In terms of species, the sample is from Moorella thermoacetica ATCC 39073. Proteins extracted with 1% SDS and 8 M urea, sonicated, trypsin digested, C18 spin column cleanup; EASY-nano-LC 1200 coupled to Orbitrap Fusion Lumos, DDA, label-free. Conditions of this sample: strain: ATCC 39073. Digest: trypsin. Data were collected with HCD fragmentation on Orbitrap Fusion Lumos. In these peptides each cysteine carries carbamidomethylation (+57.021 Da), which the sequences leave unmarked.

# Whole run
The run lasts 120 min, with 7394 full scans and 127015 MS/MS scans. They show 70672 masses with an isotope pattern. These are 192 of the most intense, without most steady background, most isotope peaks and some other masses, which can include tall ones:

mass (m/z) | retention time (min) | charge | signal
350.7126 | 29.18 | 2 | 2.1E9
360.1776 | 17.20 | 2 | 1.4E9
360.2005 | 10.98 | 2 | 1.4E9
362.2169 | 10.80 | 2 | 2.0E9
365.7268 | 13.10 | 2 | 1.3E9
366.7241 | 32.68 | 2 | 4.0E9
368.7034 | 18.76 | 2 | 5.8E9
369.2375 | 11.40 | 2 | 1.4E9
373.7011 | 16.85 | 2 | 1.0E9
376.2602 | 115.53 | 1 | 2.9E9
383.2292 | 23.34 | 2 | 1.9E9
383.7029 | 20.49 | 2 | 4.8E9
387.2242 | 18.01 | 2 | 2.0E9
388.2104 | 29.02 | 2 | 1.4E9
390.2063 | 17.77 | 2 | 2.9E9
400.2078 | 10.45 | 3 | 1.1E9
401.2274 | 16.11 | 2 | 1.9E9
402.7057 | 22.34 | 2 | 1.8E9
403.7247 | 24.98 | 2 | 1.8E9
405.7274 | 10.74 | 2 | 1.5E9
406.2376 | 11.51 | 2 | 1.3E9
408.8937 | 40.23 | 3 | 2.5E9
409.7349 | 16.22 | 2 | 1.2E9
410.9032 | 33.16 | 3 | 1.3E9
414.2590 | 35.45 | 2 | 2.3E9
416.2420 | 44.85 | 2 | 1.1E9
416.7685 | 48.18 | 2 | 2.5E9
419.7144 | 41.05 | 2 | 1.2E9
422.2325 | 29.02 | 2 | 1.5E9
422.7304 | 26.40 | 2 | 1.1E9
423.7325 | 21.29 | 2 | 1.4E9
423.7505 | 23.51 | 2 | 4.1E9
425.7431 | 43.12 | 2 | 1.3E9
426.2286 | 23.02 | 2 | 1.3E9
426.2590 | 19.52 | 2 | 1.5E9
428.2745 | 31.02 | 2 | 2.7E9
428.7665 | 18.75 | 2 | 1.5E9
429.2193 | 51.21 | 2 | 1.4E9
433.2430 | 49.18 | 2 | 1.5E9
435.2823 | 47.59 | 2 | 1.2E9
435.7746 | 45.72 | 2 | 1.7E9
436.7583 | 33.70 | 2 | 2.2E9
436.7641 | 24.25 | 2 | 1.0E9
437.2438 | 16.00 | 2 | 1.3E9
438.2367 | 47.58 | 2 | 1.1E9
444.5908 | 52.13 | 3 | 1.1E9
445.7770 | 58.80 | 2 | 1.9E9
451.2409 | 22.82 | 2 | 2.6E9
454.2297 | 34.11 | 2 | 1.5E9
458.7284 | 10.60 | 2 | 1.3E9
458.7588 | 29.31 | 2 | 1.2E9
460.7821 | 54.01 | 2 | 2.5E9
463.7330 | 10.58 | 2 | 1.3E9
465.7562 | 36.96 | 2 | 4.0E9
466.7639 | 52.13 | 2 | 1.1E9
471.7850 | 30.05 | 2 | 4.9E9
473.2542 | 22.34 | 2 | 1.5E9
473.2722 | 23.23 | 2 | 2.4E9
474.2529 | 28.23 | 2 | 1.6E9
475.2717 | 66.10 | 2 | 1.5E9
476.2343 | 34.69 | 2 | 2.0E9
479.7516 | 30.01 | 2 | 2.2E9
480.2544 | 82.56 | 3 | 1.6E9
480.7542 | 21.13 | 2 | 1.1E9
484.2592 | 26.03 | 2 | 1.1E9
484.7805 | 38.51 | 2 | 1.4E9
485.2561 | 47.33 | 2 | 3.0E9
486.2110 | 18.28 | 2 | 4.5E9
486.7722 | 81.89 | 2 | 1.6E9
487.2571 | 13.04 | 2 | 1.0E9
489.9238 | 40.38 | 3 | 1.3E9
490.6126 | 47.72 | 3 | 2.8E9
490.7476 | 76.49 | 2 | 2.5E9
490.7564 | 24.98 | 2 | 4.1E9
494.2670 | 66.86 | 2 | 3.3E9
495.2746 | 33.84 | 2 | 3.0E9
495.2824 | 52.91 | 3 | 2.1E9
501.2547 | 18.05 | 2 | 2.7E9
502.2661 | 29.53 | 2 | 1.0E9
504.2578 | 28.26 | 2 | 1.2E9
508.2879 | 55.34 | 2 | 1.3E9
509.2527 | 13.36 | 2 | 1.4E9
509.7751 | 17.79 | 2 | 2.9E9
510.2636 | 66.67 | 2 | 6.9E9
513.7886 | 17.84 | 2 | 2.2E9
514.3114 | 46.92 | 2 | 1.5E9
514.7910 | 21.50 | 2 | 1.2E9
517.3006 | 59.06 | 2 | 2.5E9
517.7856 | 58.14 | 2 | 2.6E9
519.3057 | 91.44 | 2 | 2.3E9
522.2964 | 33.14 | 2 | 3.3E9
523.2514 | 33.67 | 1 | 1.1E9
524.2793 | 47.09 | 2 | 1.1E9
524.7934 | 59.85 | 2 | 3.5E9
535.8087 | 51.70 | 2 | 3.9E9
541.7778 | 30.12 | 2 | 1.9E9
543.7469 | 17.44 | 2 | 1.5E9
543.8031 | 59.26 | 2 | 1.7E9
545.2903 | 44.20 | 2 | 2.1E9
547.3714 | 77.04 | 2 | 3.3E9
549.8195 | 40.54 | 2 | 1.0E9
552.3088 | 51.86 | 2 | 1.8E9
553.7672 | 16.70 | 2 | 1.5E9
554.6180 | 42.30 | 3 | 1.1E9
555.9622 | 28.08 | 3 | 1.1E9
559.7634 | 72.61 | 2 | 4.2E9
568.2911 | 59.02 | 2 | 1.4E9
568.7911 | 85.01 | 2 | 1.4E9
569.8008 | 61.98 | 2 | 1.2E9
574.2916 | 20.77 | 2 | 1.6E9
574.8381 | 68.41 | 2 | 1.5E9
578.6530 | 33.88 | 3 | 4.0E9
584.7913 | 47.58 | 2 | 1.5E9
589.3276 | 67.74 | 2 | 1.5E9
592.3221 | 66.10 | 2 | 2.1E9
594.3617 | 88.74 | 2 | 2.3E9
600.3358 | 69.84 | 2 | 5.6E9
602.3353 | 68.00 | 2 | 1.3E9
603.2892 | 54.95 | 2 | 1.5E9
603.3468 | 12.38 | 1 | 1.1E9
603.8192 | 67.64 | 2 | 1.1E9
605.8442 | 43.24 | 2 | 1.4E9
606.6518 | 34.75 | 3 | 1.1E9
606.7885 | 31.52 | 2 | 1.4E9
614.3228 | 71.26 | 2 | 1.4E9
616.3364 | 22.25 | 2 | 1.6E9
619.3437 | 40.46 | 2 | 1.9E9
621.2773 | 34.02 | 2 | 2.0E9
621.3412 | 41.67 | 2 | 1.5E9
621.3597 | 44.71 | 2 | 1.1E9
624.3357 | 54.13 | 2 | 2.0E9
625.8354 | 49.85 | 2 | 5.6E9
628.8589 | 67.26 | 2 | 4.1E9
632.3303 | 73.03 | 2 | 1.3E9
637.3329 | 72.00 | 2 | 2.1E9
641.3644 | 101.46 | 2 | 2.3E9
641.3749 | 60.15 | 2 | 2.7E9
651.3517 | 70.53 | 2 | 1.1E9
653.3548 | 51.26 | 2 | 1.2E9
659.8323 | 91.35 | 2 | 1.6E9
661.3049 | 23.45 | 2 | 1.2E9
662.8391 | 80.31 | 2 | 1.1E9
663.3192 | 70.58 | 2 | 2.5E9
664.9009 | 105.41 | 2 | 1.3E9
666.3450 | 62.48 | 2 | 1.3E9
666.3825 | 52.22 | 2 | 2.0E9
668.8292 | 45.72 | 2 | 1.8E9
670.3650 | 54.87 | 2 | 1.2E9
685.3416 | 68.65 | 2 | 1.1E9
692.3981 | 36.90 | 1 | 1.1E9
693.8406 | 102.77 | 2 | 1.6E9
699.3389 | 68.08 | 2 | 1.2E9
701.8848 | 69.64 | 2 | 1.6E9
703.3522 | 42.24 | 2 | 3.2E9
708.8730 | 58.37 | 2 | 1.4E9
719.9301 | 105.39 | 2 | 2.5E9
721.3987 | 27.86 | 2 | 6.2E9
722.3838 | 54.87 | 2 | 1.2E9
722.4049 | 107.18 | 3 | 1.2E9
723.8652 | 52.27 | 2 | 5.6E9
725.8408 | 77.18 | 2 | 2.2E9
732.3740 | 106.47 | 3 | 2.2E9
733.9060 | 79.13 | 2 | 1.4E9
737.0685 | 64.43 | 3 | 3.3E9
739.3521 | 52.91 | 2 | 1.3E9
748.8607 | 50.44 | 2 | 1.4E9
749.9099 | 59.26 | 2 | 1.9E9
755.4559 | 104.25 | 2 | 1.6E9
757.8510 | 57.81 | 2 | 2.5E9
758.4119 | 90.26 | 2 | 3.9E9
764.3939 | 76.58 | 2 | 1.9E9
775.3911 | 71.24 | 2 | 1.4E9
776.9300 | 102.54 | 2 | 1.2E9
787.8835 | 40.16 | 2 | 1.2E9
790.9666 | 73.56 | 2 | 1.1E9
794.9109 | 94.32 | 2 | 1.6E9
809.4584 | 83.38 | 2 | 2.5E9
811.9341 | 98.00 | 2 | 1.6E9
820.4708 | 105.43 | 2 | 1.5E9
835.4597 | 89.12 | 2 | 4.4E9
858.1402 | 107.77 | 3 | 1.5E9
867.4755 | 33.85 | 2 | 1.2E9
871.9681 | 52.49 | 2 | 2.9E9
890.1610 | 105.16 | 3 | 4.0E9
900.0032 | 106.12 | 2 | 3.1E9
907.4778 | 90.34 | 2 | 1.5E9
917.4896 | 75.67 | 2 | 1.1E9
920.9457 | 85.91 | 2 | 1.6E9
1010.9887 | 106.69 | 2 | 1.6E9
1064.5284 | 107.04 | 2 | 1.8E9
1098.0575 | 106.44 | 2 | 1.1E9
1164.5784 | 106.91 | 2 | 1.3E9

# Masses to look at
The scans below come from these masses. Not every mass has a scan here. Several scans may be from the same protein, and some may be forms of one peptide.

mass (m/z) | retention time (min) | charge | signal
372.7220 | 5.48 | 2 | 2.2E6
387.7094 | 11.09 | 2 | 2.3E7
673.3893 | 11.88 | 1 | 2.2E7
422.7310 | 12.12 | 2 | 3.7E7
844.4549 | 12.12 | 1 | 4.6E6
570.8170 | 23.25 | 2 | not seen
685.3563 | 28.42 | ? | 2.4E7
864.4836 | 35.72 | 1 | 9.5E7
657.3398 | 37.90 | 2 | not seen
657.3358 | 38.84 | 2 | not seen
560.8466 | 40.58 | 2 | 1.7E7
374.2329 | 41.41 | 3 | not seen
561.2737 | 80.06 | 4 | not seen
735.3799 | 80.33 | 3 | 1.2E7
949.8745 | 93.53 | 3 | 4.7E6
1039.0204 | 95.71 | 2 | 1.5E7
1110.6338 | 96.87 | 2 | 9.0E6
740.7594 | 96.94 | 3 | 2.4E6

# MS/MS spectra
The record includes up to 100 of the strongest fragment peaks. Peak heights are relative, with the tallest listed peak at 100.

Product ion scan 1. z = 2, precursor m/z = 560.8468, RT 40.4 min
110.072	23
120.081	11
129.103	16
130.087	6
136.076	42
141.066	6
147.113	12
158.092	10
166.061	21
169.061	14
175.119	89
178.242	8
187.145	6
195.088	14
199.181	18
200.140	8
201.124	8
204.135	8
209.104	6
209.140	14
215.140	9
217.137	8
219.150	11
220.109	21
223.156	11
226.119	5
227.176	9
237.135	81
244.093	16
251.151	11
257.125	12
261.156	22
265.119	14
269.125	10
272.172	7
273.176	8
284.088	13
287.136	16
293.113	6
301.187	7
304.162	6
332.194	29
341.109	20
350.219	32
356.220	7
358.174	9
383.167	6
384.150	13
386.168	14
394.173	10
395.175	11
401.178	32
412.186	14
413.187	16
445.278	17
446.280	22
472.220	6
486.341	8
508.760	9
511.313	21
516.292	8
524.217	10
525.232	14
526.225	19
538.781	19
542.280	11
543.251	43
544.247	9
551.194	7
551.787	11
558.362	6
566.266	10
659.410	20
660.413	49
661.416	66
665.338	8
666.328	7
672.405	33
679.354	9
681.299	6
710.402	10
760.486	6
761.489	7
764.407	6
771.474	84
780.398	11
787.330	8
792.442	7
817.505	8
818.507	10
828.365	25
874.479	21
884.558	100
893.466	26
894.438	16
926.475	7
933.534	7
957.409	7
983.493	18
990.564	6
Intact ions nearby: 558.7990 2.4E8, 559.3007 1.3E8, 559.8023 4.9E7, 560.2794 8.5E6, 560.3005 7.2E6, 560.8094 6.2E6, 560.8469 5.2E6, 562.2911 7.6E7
Proposed sequence: VHIVGEVLVR
How sure: secure
Runners-up: none in contention
Protein: Pyruvate kinase (Moth_1867, Q2RHC2)
Fragment annotation:
  110.072 immonium H
  158.092 y1-NH3
  175.119 y1
  209.140 a2
  237.135 b2
  350.219 b3
  486.341 y4
  511.313 y9^2
  672.405 y6
  771.474 y7
  884.558 y8

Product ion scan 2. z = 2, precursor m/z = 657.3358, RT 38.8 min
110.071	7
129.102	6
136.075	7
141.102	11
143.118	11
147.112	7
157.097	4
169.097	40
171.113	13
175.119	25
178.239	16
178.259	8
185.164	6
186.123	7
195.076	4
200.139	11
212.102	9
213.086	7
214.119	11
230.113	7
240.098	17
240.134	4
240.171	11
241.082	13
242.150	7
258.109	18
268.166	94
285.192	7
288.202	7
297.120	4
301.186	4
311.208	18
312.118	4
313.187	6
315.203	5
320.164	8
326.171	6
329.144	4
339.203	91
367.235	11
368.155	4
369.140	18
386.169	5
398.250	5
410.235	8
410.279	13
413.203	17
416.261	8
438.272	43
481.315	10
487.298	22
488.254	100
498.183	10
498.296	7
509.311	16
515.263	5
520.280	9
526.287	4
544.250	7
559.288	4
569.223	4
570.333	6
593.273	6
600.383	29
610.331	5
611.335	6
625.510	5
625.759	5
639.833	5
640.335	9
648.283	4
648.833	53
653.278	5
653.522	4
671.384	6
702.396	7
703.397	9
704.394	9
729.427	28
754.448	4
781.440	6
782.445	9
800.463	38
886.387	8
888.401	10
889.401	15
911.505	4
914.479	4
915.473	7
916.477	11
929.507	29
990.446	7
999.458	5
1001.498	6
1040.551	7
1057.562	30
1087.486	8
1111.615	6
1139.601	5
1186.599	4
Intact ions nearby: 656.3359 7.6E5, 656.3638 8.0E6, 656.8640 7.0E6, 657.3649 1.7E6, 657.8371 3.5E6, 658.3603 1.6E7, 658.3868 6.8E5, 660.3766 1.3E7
Proposed sequence: unassigned

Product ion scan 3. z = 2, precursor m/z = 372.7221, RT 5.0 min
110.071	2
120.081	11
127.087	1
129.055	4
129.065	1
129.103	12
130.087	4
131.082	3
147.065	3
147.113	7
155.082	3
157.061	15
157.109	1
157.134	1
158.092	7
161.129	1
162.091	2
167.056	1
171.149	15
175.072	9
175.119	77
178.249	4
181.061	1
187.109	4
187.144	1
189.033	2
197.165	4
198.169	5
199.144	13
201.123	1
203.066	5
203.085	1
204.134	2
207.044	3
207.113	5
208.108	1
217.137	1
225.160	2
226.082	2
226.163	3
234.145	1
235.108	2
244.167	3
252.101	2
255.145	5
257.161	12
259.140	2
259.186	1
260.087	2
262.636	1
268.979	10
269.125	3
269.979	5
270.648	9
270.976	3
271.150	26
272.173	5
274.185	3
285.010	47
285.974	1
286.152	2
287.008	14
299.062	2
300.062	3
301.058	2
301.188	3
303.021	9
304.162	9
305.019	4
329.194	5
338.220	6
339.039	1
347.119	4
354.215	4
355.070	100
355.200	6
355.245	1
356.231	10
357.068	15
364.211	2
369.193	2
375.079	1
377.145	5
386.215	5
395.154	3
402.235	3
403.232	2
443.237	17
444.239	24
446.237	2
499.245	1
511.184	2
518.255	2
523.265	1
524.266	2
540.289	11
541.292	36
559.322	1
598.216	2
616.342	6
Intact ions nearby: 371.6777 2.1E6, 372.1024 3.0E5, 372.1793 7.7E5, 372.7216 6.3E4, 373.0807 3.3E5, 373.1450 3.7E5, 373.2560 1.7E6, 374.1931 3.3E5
Proposed sequence: KGLAAER
How sure: probable
Runners-up: none in contention
Protein: Pyruvate kinase (Moth_1867, Q2RHC2)
Fragment annotation:
  157.109 y1-H2O
  158.092 y1-NH3
  175.119 y1
  286.152 y2-H2O
  304.162 y2
  364.211 precursor-NH3^2
  446.237 y4
  559.322 y5
  616.342 y6

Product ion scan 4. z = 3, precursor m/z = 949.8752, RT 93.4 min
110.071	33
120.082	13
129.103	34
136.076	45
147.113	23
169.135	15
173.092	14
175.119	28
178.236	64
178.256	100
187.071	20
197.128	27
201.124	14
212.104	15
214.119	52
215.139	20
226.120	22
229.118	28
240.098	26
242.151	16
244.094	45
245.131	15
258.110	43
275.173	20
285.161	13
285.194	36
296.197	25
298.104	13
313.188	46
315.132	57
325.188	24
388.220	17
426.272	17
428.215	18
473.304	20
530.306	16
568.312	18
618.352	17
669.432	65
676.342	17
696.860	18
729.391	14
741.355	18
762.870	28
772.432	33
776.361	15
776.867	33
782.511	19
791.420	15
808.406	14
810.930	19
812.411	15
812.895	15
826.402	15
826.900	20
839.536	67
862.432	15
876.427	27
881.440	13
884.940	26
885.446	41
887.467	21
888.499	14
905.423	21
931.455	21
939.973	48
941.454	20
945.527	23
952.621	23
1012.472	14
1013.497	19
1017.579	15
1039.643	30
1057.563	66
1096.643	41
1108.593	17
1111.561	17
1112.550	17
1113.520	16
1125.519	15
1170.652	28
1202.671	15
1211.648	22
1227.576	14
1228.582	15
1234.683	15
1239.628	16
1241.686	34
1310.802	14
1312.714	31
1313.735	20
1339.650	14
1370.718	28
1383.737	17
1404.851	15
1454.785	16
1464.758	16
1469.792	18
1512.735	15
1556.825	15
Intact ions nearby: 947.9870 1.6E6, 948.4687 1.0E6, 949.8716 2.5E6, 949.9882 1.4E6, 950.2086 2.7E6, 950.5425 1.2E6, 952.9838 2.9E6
Proposed sequence: AAAVITETGGLSSHAAVTGLSLGIPVVVGAK picked at isotope +1
How sure: probable
Runners-up: none in contention
Protein: Pyruvate kinase (Moth_1867, Q2RHC2)
Fragment annotation:
  110.071 immonium H
  129.103 y1-H2O
  147.113 y1
  201.124 y2-NH3
  214.119 b3
  275.173 y3
  285.194 a4
  313.188 b4
  426.272 b5
  473.304 y5
  669.432 y7
  782.511 y8
  839.536 y9
  952.621 y10
  1039.643 y11
  1202.671 y26-NH3^2
  1310.802 y14

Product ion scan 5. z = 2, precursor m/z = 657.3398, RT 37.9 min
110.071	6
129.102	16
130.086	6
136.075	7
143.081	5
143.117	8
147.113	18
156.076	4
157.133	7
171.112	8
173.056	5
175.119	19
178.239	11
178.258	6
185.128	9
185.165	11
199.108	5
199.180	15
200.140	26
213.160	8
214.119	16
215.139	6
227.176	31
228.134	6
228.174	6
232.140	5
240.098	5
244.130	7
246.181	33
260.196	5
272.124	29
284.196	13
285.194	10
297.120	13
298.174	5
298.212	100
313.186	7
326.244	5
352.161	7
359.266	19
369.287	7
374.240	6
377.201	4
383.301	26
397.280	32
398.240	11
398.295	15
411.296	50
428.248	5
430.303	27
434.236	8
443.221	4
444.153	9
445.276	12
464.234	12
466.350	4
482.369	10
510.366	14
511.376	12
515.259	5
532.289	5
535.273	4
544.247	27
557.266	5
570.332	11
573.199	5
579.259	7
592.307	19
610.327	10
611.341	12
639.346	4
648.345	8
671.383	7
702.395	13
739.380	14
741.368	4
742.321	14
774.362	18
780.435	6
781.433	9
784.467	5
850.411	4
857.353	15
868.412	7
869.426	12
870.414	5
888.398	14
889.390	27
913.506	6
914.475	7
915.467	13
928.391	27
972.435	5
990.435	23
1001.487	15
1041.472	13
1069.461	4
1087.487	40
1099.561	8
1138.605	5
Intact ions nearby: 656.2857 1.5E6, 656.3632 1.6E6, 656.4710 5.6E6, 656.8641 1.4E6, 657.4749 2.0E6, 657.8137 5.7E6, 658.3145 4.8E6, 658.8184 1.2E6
Proposed sequence: AAAVITETGGLSSH
How sure: probable
Runners-up: none in contention
Protein: Pyruvate kinase (Moth_1867, Q2RHC2)
Fragment annotation:
  110.071 immonium H
  143.081 b2
  156.076 y1
  214.119 b3
  285.194 a4
  313.186 b4
  443.221 y4
  557.266 y6
  888.398 y9
  1001.487 y10

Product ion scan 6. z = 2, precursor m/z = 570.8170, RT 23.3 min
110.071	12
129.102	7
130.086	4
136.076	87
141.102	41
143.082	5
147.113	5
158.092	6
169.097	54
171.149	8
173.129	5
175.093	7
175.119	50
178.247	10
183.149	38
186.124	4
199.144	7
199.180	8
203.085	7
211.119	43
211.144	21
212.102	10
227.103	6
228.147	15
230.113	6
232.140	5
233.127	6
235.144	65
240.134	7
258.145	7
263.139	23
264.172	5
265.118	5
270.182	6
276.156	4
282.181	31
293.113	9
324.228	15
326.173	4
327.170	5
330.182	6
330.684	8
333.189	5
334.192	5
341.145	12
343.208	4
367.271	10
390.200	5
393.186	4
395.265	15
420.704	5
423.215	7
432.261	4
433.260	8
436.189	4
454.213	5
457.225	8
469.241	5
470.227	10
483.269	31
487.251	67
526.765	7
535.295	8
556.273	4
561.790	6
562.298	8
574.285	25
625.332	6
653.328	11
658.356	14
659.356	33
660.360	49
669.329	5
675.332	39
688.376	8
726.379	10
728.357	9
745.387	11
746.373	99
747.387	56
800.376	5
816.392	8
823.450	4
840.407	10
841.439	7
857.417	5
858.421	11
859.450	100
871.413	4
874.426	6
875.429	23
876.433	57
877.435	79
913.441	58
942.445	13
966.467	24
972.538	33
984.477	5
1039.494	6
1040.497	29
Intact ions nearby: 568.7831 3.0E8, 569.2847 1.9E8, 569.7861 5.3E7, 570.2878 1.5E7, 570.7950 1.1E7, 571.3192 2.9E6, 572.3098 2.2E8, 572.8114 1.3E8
Proposed sequence: APILATSPNEK
How sure: secure
Runners-up: none in contention
Protein: Pyruvate kinase (Moth_1867, Q2RHC2)
Fragment annotation:
  129.102 y1-H2O
  130.086 y1-NH3
  141.102 a2
  147.113 y1
  169.097 b2
  258.145 y2-H2O
  264.172 b3-H2O
  276.156 y2
  282.181 b3
  324.228 internal-PIL
  341.145 internal-PNE
  367.271 a4
  390.200 y3
  395.265 b4
  469.241 y4-H2O
  470.227 y4-NH3
  487.251 y4
  535.295 y10^2
  556.273 y5-H2O
  562.298 precursor-NH3^2
  574.285 y5
  675.332 y6
  728.357 y7-H2O
  746.373 y7
  841.439 y8-H2O
  859.450 y8
  972.538 y9
Likely interfering peptide: VVAAMADPNPR, 2+, precursor 570.79. Ions: y1 175.119, b2 199.144, b3 270.182, y4 483.269, y6 669.329, y7 800.376, y8 871.413, y9 942.445, b10 966.467

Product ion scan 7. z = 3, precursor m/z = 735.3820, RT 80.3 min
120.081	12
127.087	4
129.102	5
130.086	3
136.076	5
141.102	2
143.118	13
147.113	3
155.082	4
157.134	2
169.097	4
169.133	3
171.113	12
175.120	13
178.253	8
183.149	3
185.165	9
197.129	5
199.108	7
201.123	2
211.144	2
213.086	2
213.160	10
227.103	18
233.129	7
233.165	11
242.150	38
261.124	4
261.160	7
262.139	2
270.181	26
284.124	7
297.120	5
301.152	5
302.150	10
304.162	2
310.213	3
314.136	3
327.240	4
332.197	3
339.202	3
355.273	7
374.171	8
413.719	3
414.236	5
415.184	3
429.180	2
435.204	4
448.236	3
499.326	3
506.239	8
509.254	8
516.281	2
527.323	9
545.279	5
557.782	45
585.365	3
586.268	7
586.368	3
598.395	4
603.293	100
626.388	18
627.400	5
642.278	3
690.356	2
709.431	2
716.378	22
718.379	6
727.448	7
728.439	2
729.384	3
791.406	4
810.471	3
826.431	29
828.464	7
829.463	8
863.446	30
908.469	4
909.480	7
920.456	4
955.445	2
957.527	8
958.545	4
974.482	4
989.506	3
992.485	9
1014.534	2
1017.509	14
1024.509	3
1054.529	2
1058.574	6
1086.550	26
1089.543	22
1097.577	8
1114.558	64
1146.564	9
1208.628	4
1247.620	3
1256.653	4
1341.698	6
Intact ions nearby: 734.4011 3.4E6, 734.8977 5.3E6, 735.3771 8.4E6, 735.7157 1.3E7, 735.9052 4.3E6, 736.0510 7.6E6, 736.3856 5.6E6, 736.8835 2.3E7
Proposed sequence: KGDILVTTETGPEFLPAMER
How sure: secure
Runners-up: none in contention
Protein: Pyruvate kinase (Moth_1867, Q2RHC2)
Fragment annotation:
  120.081 immonium F
  169.097 b2-NH3
  175.120 y1
  199.108 b4-NH3^2
  284.124 b3-NH3
  301.152 b3
  302.150 y5^2
  304.162 y2
  374.171 internal-PEF
  414.236 b4
  429.180 internal-PAME
  435.204 y3
  499.326 a5
  506.239 y4
  527.323 b5
  545.279 y9^2
  586.268 y5-NH3
  598.395 a6
  603.293 y5
  626.388 b6
  709.431 b7-H2O
  716.378 y6
  729.384 precursor-H2O^3
  810.471 b8-H2O
  863.446 y7
  957.527 b9
  974.482 y8-H2O
  992.485 y8
  1058.574 b10
  1089.543 y9
  1097.577 b11-H2O
  1146.564 y10
  1247.620 y11
  1341.698 b13

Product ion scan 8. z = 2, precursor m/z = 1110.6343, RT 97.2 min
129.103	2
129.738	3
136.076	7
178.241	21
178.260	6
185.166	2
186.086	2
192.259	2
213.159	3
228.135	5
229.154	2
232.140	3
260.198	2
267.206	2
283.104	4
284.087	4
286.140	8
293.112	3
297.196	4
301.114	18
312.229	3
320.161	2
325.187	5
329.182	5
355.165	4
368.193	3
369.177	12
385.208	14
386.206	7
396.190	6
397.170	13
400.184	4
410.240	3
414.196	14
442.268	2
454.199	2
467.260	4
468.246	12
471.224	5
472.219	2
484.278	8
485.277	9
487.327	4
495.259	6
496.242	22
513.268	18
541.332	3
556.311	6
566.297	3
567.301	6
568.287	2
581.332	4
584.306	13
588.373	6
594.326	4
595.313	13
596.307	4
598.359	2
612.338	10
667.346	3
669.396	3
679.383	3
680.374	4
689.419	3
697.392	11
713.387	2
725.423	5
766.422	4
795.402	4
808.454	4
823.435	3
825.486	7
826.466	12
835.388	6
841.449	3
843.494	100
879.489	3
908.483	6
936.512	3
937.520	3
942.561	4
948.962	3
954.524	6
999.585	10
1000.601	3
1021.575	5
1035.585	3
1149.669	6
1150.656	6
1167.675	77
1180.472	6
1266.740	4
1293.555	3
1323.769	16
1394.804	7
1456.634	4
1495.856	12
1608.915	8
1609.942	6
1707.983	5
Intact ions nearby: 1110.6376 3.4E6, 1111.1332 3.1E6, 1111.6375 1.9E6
Proposed sequence: QGDLVVITAGVPAGVPGTTNLLK
How sure: secure
Runners-up: none in contention
Protein: Pyruvate kinase (Moth_1867, Q2RHC2)
Fragment annotation:
  129.103 y1-H2O
  185.166 internal-LV-CO
  186.086 b2
  213.159 internal-LV
  228.135 internal-NL
  260.198 y2
  283.104 b3-H2O
  284.087 b3-NH3
  286.140 internal-GDL
  301.114 b3
  312.229 internal-LVV
  325.187 internal-AGVP
  329.182 internal-TNL
  385.208 internal-GDLV
  386.206 a4
  396.190 b4-H2O
  397.170 b4-NH3
  414.196 b4
  442.268 internal-TNLL
  471.224 internal-PGTTN
  487.327 y4
  495.259 b5-H2O
  496.242 b5-NH3
  513.268 b5
  584.306 internal-PGTTNL
  588.373 y5
  594.326 b6-H2O
  595.313 b6-NH3
  612.338 b6
  689.419 y6
  725.423 b7
  808.454 b8-H2O
  825.486 y8-H2O
  826.466 b8
  843.494 y8
  879.489 b9-H2O
  936.512 b10-H2O
  937.520 b10-H2O M+1
  942.561 y9
  954.524 b10
  999.585 y10
  1035.585 b11-H2O
  1149.669 y12-H2O
  1150.656 b12
  1167.675 y12
  1266.740 y13
  1323.769 y14
  1394.804 y15
  1495.856 y16
  1608.915 y17
  1707.983 y18

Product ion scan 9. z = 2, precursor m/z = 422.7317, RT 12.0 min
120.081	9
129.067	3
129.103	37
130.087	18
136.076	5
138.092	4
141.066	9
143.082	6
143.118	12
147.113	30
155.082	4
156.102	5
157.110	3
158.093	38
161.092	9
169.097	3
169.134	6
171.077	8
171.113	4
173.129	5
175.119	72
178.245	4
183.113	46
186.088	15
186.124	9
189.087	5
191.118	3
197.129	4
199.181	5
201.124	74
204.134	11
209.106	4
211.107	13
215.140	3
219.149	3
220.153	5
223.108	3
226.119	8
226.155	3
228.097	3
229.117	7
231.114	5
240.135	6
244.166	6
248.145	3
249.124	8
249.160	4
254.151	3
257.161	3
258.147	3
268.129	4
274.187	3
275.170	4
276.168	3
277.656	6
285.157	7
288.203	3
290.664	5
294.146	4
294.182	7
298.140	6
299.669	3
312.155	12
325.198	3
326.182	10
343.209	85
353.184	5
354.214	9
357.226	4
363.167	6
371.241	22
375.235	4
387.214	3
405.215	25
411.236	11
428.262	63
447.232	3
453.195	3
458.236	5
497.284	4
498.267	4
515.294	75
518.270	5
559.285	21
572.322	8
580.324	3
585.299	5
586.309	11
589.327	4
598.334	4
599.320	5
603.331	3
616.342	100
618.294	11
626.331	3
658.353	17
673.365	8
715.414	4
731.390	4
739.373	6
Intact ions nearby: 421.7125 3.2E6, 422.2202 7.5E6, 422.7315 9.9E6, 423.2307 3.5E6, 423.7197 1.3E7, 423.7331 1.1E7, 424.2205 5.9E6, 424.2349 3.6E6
Proposed sequence: EVTSGPVR
How sure: secure
Runners-up: none in contention
Protein: Pyruvate kinase (Moth_1867, Q2RHC2)
Fragment annotation:
  155.082 internal-GP
  157.110 y1-H2O
  158.093 y1-NH3
  161.092 internal-TS-CO
  169.134 internal-PV-CO
  171.077 internal-TS-H2O
  175.119 y1
  189.087 internal-TS
  197.129 internal-PV
  201.124 a2
  211.107 b2-H2O
  229.117 b2
  254.151 internal-GPV
  257.161 y2-NH3
  274.187 y2
  299.669 y6-H2O^2
  312.155 b3-H2O
  354.214 y3-NH3
  371.241 y3
  411.236 y4-NH3
  428.262 y4
  497.284 y5-H2O
  498.267 y5-NH3
  515.294 y5
  598.334 y6-H2O
  599.320 y6-NH3
  616.342 y6
  715.414 y7
Likely interfering peptide: NAVTDPAR, 2+, precursor 422.22. Ions: b2 186.088, b3 285.157, y3 343.209, y4 458.236, y5 559.285, y6 658.353

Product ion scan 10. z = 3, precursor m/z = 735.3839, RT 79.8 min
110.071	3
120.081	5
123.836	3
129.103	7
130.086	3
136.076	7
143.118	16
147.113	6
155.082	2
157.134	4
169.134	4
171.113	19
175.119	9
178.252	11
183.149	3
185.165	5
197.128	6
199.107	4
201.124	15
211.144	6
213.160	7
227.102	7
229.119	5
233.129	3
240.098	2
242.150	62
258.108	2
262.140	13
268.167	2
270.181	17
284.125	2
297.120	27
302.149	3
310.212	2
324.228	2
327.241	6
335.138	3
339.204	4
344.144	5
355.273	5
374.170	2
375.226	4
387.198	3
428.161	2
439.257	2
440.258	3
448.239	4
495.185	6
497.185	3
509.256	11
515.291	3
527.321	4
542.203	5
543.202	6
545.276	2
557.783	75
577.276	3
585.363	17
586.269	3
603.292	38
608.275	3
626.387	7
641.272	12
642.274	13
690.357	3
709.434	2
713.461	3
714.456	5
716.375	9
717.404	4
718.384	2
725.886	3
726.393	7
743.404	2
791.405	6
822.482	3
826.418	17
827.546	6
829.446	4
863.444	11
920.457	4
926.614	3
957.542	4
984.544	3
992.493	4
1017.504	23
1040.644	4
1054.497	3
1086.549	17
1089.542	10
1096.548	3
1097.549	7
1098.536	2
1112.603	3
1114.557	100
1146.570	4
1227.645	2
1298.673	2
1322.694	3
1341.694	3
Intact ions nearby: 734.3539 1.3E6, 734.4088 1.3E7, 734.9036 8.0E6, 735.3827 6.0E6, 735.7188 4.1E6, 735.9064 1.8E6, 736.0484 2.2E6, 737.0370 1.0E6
The same precursor as scan 7 and at about the same time. Shared peaks include that scan's y5, y5^2, y6, y7, y8, y9, y9^2 and y10.
Proposed sequence: KGDILVTTETGPEFLPAMER
How sure: probable
Runners-up: none in contention
Protein: Pyruvate kinase (Moth_1867, Q2RHC2)
Fragment annotation:
  120.081 immonium F
  175.119 y1
  199.107 b4-NH3^2
  284.125 b3-NH3
  302.149 y5^2
  527.321 b5
  545.276 y9^2
  586.269 y5-NH3
  603.292 y5
  626.387 b6
  709.434 b7-H2O
  716.375 y6
  863.444 y7
  957.542 b9
  992.493 y8
  1089.542 y9
  1146.570 y10
  1341.694 b13

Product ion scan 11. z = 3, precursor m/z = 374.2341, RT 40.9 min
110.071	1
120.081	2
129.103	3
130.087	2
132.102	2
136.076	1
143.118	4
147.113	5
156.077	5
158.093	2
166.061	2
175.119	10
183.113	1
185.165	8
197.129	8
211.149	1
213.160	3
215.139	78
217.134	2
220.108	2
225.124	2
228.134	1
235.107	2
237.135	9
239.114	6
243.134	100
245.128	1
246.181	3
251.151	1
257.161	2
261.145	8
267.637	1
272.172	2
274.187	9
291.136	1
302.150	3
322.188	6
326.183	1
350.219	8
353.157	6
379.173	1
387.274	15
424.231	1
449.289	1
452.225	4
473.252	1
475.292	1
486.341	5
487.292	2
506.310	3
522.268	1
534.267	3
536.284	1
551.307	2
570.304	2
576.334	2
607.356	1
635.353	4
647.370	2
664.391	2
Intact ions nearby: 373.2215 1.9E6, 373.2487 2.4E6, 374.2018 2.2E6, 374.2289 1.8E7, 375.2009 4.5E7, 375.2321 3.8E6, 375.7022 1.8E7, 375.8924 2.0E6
Same neutral mass as scan 1, in a different charge state. Recurring here: scan 1's b2, b3, y1 and y4.
Proposed sequence: VHIVGEVLVR
How sure: secure
Runners-up: none in contention
Protein: Pyruvate kinase (Moth_1867, Q2RHC2)
Fragment annotation:
  110.071 immonium H
  158.093 y1-NH3
  175.119 y1
  237.135 b2
  257.161 y2-NH3
  274.187 y2
  350.219 b3
  387.274 y3
  449.289 b4
  486.341 y4
  506.310 b5
  607.356 a6
  635.353 b6

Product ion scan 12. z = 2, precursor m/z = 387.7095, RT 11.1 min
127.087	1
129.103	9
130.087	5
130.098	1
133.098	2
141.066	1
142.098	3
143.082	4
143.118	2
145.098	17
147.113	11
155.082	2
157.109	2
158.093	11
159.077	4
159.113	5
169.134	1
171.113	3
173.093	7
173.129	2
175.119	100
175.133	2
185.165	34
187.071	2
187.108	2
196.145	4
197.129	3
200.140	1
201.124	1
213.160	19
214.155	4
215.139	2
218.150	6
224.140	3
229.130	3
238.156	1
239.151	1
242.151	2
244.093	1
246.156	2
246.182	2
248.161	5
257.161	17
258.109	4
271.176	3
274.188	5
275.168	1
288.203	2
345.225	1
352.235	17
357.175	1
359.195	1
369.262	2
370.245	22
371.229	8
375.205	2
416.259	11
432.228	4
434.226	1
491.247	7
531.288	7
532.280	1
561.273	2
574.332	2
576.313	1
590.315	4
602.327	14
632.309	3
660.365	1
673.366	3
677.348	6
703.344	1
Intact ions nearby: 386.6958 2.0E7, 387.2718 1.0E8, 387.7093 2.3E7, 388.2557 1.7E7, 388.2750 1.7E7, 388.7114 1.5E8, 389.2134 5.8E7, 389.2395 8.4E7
Proposed sequence: TAADAVAR
How sure: secure
Runners-up: none in contention
Protein: Pyruvate kinase (Moth_1867, Q2RHC2)
Fragment annotation:
  145.098 a2
  155.082 b2-H2O
  157.109 y1-H2O
  158.093 y1-NH3
  173.093 b2
  175.119 y1
  229.130 y2-NH3
  242.151 internal-AVA
  246.156 y2
  258.109 internal-AAD
  345.225 y3
  357.175 internal-ADAV
  416.259 y4
  531.288 y5
  602.327 y6
  673.366 y7
Likely interfering peptide: AAAEGPMK, 2+, precursor 387.69. Ions: b2 143.082, y1 147.113, y3 375.205, y4 432.228, y5 561.273, y6 632.309, y7 703.344

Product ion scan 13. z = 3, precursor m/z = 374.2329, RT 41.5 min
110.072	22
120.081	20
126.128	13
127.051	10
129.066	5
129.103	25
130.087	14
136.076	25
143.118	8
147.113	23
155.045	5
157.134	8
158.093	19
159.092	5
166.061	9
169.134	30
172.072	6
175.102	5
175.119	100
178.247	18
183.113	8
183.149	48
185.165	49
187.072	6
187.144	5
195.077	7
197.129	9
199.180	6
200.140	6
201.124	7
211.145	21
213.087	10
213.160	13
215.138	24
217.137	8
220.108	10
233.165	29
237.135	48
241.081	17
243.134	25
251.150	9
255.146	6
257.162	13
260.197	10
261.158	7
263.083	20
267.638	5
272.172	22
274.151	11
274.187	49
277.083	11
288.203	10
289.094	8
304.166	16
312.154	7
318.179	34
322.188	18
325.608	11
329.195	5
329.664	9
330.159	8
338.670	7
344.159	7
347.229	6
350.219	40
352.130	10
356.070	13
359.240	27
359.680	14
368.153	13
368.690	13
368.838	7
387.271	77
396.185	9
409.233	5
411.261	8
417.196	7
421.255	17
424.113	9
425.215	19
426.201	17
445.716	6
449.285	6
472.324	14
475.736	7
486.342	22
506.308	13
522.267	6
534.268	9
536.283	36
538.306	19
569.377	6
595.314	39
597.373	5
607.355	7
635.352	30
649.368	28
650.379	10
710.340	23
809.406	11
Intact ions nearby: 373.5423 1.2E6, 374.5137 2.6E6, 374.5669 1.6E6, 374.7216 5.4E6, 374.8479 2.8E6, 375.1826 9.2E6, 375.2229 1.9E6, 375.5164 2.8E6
Same neutral mass as scan 1, in a different charge state. Recurring here: that scan's b2, b3, y1 and y4.
Proposed sequence: VHIVGEVLVR
How sure: secure
Runners-up: none in contention
Protein: Pyruvate kinase (Moth_1867, Q2RHC2)
Fragment annotation:
  110.072 immonium H
  158.093 y1-NH3
  175.119 y1
  237.135 b2
  257.162 y2-NH3
  274.187 y2
  318.179 b6^2
  350.219 b3
  387.271 y3
  449.285 b4
  486.342 y4
  506.308 b5
  597.373 y5-H2O
  607.355 a6
  635.352 b6
Likely interfering peptide: LVPVDWHPR, 3+, precursor 373.54. Ions: b2 213.160, y2 272.172, y3 409.233, y4 595.314, y5 710.340, y6 809.406

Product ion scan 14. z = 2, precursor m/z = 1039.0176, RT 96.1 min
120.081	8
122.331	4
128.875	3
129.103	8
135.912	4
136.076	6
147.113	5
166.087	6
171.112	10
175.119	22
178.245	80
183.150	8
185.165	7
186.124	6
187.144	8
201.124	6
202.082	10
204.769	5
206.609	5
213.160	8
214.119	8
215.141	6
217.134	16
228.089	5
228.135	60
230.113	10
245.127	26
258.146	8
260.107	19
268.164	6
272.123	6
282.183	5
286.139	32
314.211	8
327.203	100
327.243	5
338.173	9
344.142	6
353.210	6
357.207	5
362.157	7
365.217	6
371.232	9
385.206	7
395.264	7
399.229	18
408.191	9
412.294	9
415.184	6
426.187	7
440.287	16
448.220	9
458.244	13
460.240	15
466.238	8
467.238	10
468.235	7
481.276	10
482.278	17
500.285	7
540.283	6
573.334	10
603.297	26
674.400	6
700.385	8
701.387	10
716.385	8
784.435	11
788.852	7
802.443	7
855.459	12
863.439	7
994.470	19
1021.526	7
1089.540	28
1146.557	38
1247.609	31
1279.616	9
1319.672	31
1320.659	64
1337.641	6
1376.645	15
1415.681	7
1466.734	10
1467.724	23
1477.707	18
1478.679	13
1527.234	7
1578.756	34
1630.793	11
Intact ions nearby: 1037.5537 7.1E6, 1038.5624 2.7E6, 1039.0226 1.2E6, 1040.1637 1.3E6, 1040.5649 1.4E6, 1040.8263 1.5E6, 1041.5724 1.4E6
Proposed sequence: GDILVTTETGPEFLPAMER picked at isotope +1
How sure: secure
Runners-up: none in contention
Protein: Pyruvate kinase (Moth_1867, Q2RHC2)
Fragment annotation:
  120.081 immonium F
  175.119 y1
  258.146 a3
  282.183 internal-LPA
  286.139 b3
  371.232 a4
  399.229 b4
  603.297 y5
  700.385 b7
  701.387 b7 M+1
  716.385 y6
  863.439 y7
  1089.540 y9
  1146.557 y10
  1247.609 y11
  1376.645 y12
  1477.707 y13
  1578.756 y14

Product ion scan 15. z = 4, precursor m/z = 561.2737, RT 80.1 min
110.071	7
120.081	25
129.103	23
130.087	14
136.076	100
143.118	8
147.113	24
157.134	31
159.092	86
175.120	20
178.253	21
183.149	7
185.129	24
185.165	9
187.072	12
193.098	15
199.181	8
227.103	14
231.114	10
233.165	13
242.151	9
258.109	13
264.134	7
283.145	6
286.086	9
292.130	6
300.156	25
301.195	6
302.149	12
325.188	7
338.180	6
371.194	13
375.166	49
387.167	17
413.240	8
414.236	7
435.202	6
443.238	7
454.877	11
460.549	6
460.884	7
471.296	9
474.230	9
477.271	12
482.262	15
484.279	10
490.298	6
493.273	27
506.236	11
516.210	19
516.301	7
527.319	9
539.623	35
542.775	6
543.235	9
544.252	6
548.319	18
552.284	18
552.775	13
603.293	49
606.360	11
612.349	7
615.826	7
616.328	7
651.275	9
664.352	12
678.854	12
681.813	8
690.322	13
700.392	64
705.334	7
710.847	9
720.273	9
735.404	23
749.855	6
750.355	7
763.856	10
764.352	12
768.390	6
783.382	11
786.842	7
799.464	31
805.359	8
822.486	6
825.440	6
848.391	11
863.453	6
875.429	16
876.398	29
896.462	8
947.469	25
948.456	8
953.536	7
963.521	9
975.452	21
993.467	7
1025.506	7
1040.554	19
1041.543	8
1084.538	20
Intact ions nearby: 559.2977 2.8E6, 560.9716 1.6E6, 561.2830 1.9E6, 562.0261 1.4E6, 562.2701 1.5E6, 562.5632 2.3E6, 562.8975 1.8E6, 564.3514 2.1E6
Proposed sequence: KGDILVTTETGPEFLPAMER with a calcium ion in place of two protons (+37.947 Da) (unlocalised)
How sure: uncertain
Runners-up: none in contention
Protein: Pyruvate kinase (Moth_1867, Q2RHC2), if the peptide is right
Fragment annotation:
  120.081 immonium F
  175.120 y1
  283.145 b3-H2O
  302.149 y5^2
  414.236 b4
  435.202 y3
  506.236 y4
  527.319 b5
  603.293 y5
  681.813 b13-NH3^2
  690.322 b13^2
  763.856 b14^2
  764.352 b14^2 M+1
  863.453 y7
  975.452 y8-NH3

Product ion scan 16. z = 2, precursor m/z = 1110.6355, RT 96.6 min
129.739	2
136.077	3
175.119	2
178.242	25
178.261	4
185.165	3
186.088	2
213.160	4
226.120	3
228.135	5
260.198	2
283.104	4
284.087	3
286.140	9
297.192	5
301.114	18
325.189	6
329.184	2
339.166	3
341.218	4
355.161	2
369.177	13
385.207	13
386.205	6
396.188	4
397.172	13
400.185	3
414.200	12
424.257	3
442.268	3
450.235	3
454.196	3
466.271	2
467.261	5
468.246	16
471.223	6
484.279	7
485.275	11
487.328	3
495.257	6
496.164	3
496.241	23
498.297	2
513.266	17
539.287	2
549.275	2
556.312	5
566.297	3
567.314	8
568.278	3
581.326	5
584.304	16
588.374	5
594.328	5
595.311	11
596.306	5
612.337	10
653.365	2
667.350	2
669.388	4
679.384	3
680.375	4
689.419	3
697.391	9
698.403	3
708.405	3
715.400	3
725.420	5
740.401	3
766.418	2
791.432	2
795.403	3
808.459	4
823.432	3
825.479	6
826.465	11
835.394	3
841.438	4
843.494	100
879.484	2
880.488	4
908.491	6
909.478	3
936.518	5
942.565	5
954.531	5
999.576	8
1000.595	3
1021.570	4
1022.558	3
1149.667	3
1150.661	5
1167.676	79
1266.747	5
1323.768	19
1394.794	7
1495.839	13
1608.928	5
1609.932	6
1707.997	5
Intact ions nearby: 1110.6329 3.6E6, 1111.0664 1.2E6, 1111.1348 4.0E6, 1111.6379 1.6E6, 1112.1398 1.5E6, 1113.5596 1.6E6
Same precursor as scan 8. Shared peaks include scan 8's y10, y12, y13, y14, y15, y16, y17 and y18.
Proposed sequence: QGDLVVITAGVPAGVPGTTNLLK
How sure: secure
Runners-up: none in contention
Protein: Pyruvate kinase (Moth_1867, Q2RHC2)
Fragment annotation:
  185.165 internal-LV-CO
  186.088 b2
  213.160 internal-LV
  226.120 internal-PAG
  228.135 internal-NL
  260.198 y2
  283.104 b3-H2O
  284.087 b3-NH3
  286.140 internal-GDL
  301.114 b3
  325.189 internal-AGVP
  329.184 internal-TNL
  341.218 internal-NLL
  385.207 internal-GDLV
  386.205 a4
  396.188 b4-H2O
  397.172 b4-NH3
  414.200 b4
  442.268 internal-TNLL
  471.223 internal-PGTTN
  485.275 a5
  487.328 y4
  495.257 b5-H2O
  496.241 b5-NH3
  513.266 b5
  584.304 internal-PGTTNL
  588.374 y5
  594.328 b6-H2O
  595.311 b6-NH3
  612.337 b6
  689.419 y6
  708.405 b7-NH3
  725.420 b7
  808.459 b8-H2O
  825.479 y8-H2O
  826.465 b8
  843.494 y8
  879.484 b9-H2O
  880.488 b9-NH3
  936.518 b10-H2O
  942.565 y9
  954.531 b10
  999.576 y10
  1149.667 y12-H2O
  1150.661 b12
  1167.676 y12
  1266.747 y13
  1323.768 y14
  1394.794 y15
  1495.839 y16
  1608.928 y17
  1609.932 y17 M+1
  1707.997 y18

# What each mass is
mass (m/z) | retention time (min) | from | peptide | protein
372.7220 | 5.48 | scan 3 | KGLAAER | Pyruvate kinase (Q2RHC2)
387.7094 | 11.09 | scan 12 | TAADAVAR | Pyruvate kinase (Q2RHC2)
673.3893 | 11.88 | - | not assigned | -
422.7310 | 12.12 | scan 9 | EVTSGPVR | Pyruvate kinase (Q2RHC2)
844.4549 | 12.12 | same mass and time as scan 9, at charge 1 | EVTSGPVR | Pyruvate kinase (Q2RHC2)
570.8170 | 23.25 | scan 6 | APILATSPNEK | Pyruvate kinase (Q2RHC2)
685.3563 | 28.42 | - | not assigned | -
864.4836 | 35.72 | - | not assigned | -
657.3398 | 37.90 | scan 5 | AAAVITETGGLSSH | Pyruvate kinase (Q2RHC2)
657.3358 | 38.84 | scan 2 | not assigned | -
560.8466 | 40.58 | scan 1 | VHIVGEVLVR | Pyruvate kinase (Q2RHC2)
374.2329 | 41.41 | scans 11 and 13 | VHIVGEVLVR | Pyruvate kinase (Q2RHC2)
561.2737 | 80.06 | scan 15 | KGDILVTTETGPEFLPAMER with a calcium ion in place of two protons (+37.947 Da); the site is not settled (only a guess) | Pyruvate kinase (Q2RHC2), if the peptide is right
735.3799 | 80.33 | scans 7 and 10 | KGDILVTTETGPEFLPAMER | Pyruvate kinase (Q2RHC2)
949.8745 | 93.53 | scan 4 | AAAVITETGGLSSHAAVTGLSLGIPVVVGAK picked at isotope +1 | Pyruvate kinase (Q2RHC2)
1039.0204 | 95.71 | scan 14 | GDILVTTETGPEFLPAMER picked at isotope +1 | Pyruvate kinase (Q2RHC2)
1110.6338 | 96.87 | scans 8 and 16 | QGDLVVITAGVPAGVPGTTNLLK | Pyruvate kinase (Q2RHC2)
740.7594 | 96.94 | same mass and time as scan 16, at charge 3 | QGDLVVITAGVPAGVPGTTNLLK | Pyruvate kinase (Q2RHC2)

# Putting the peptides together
- Scans 1, 3, 4, 5, 6, 7, 8, 9, 10, 11, 12, 13, 14 and 16: 10 peptides of Pyruvate kinase (Moth_1867, Q2RHC2). These scans cover residues 344-350, 392-402, 443-475, 482-489, 493-500 and 503-553 of its 582 residues. Scan 15 may belong here too.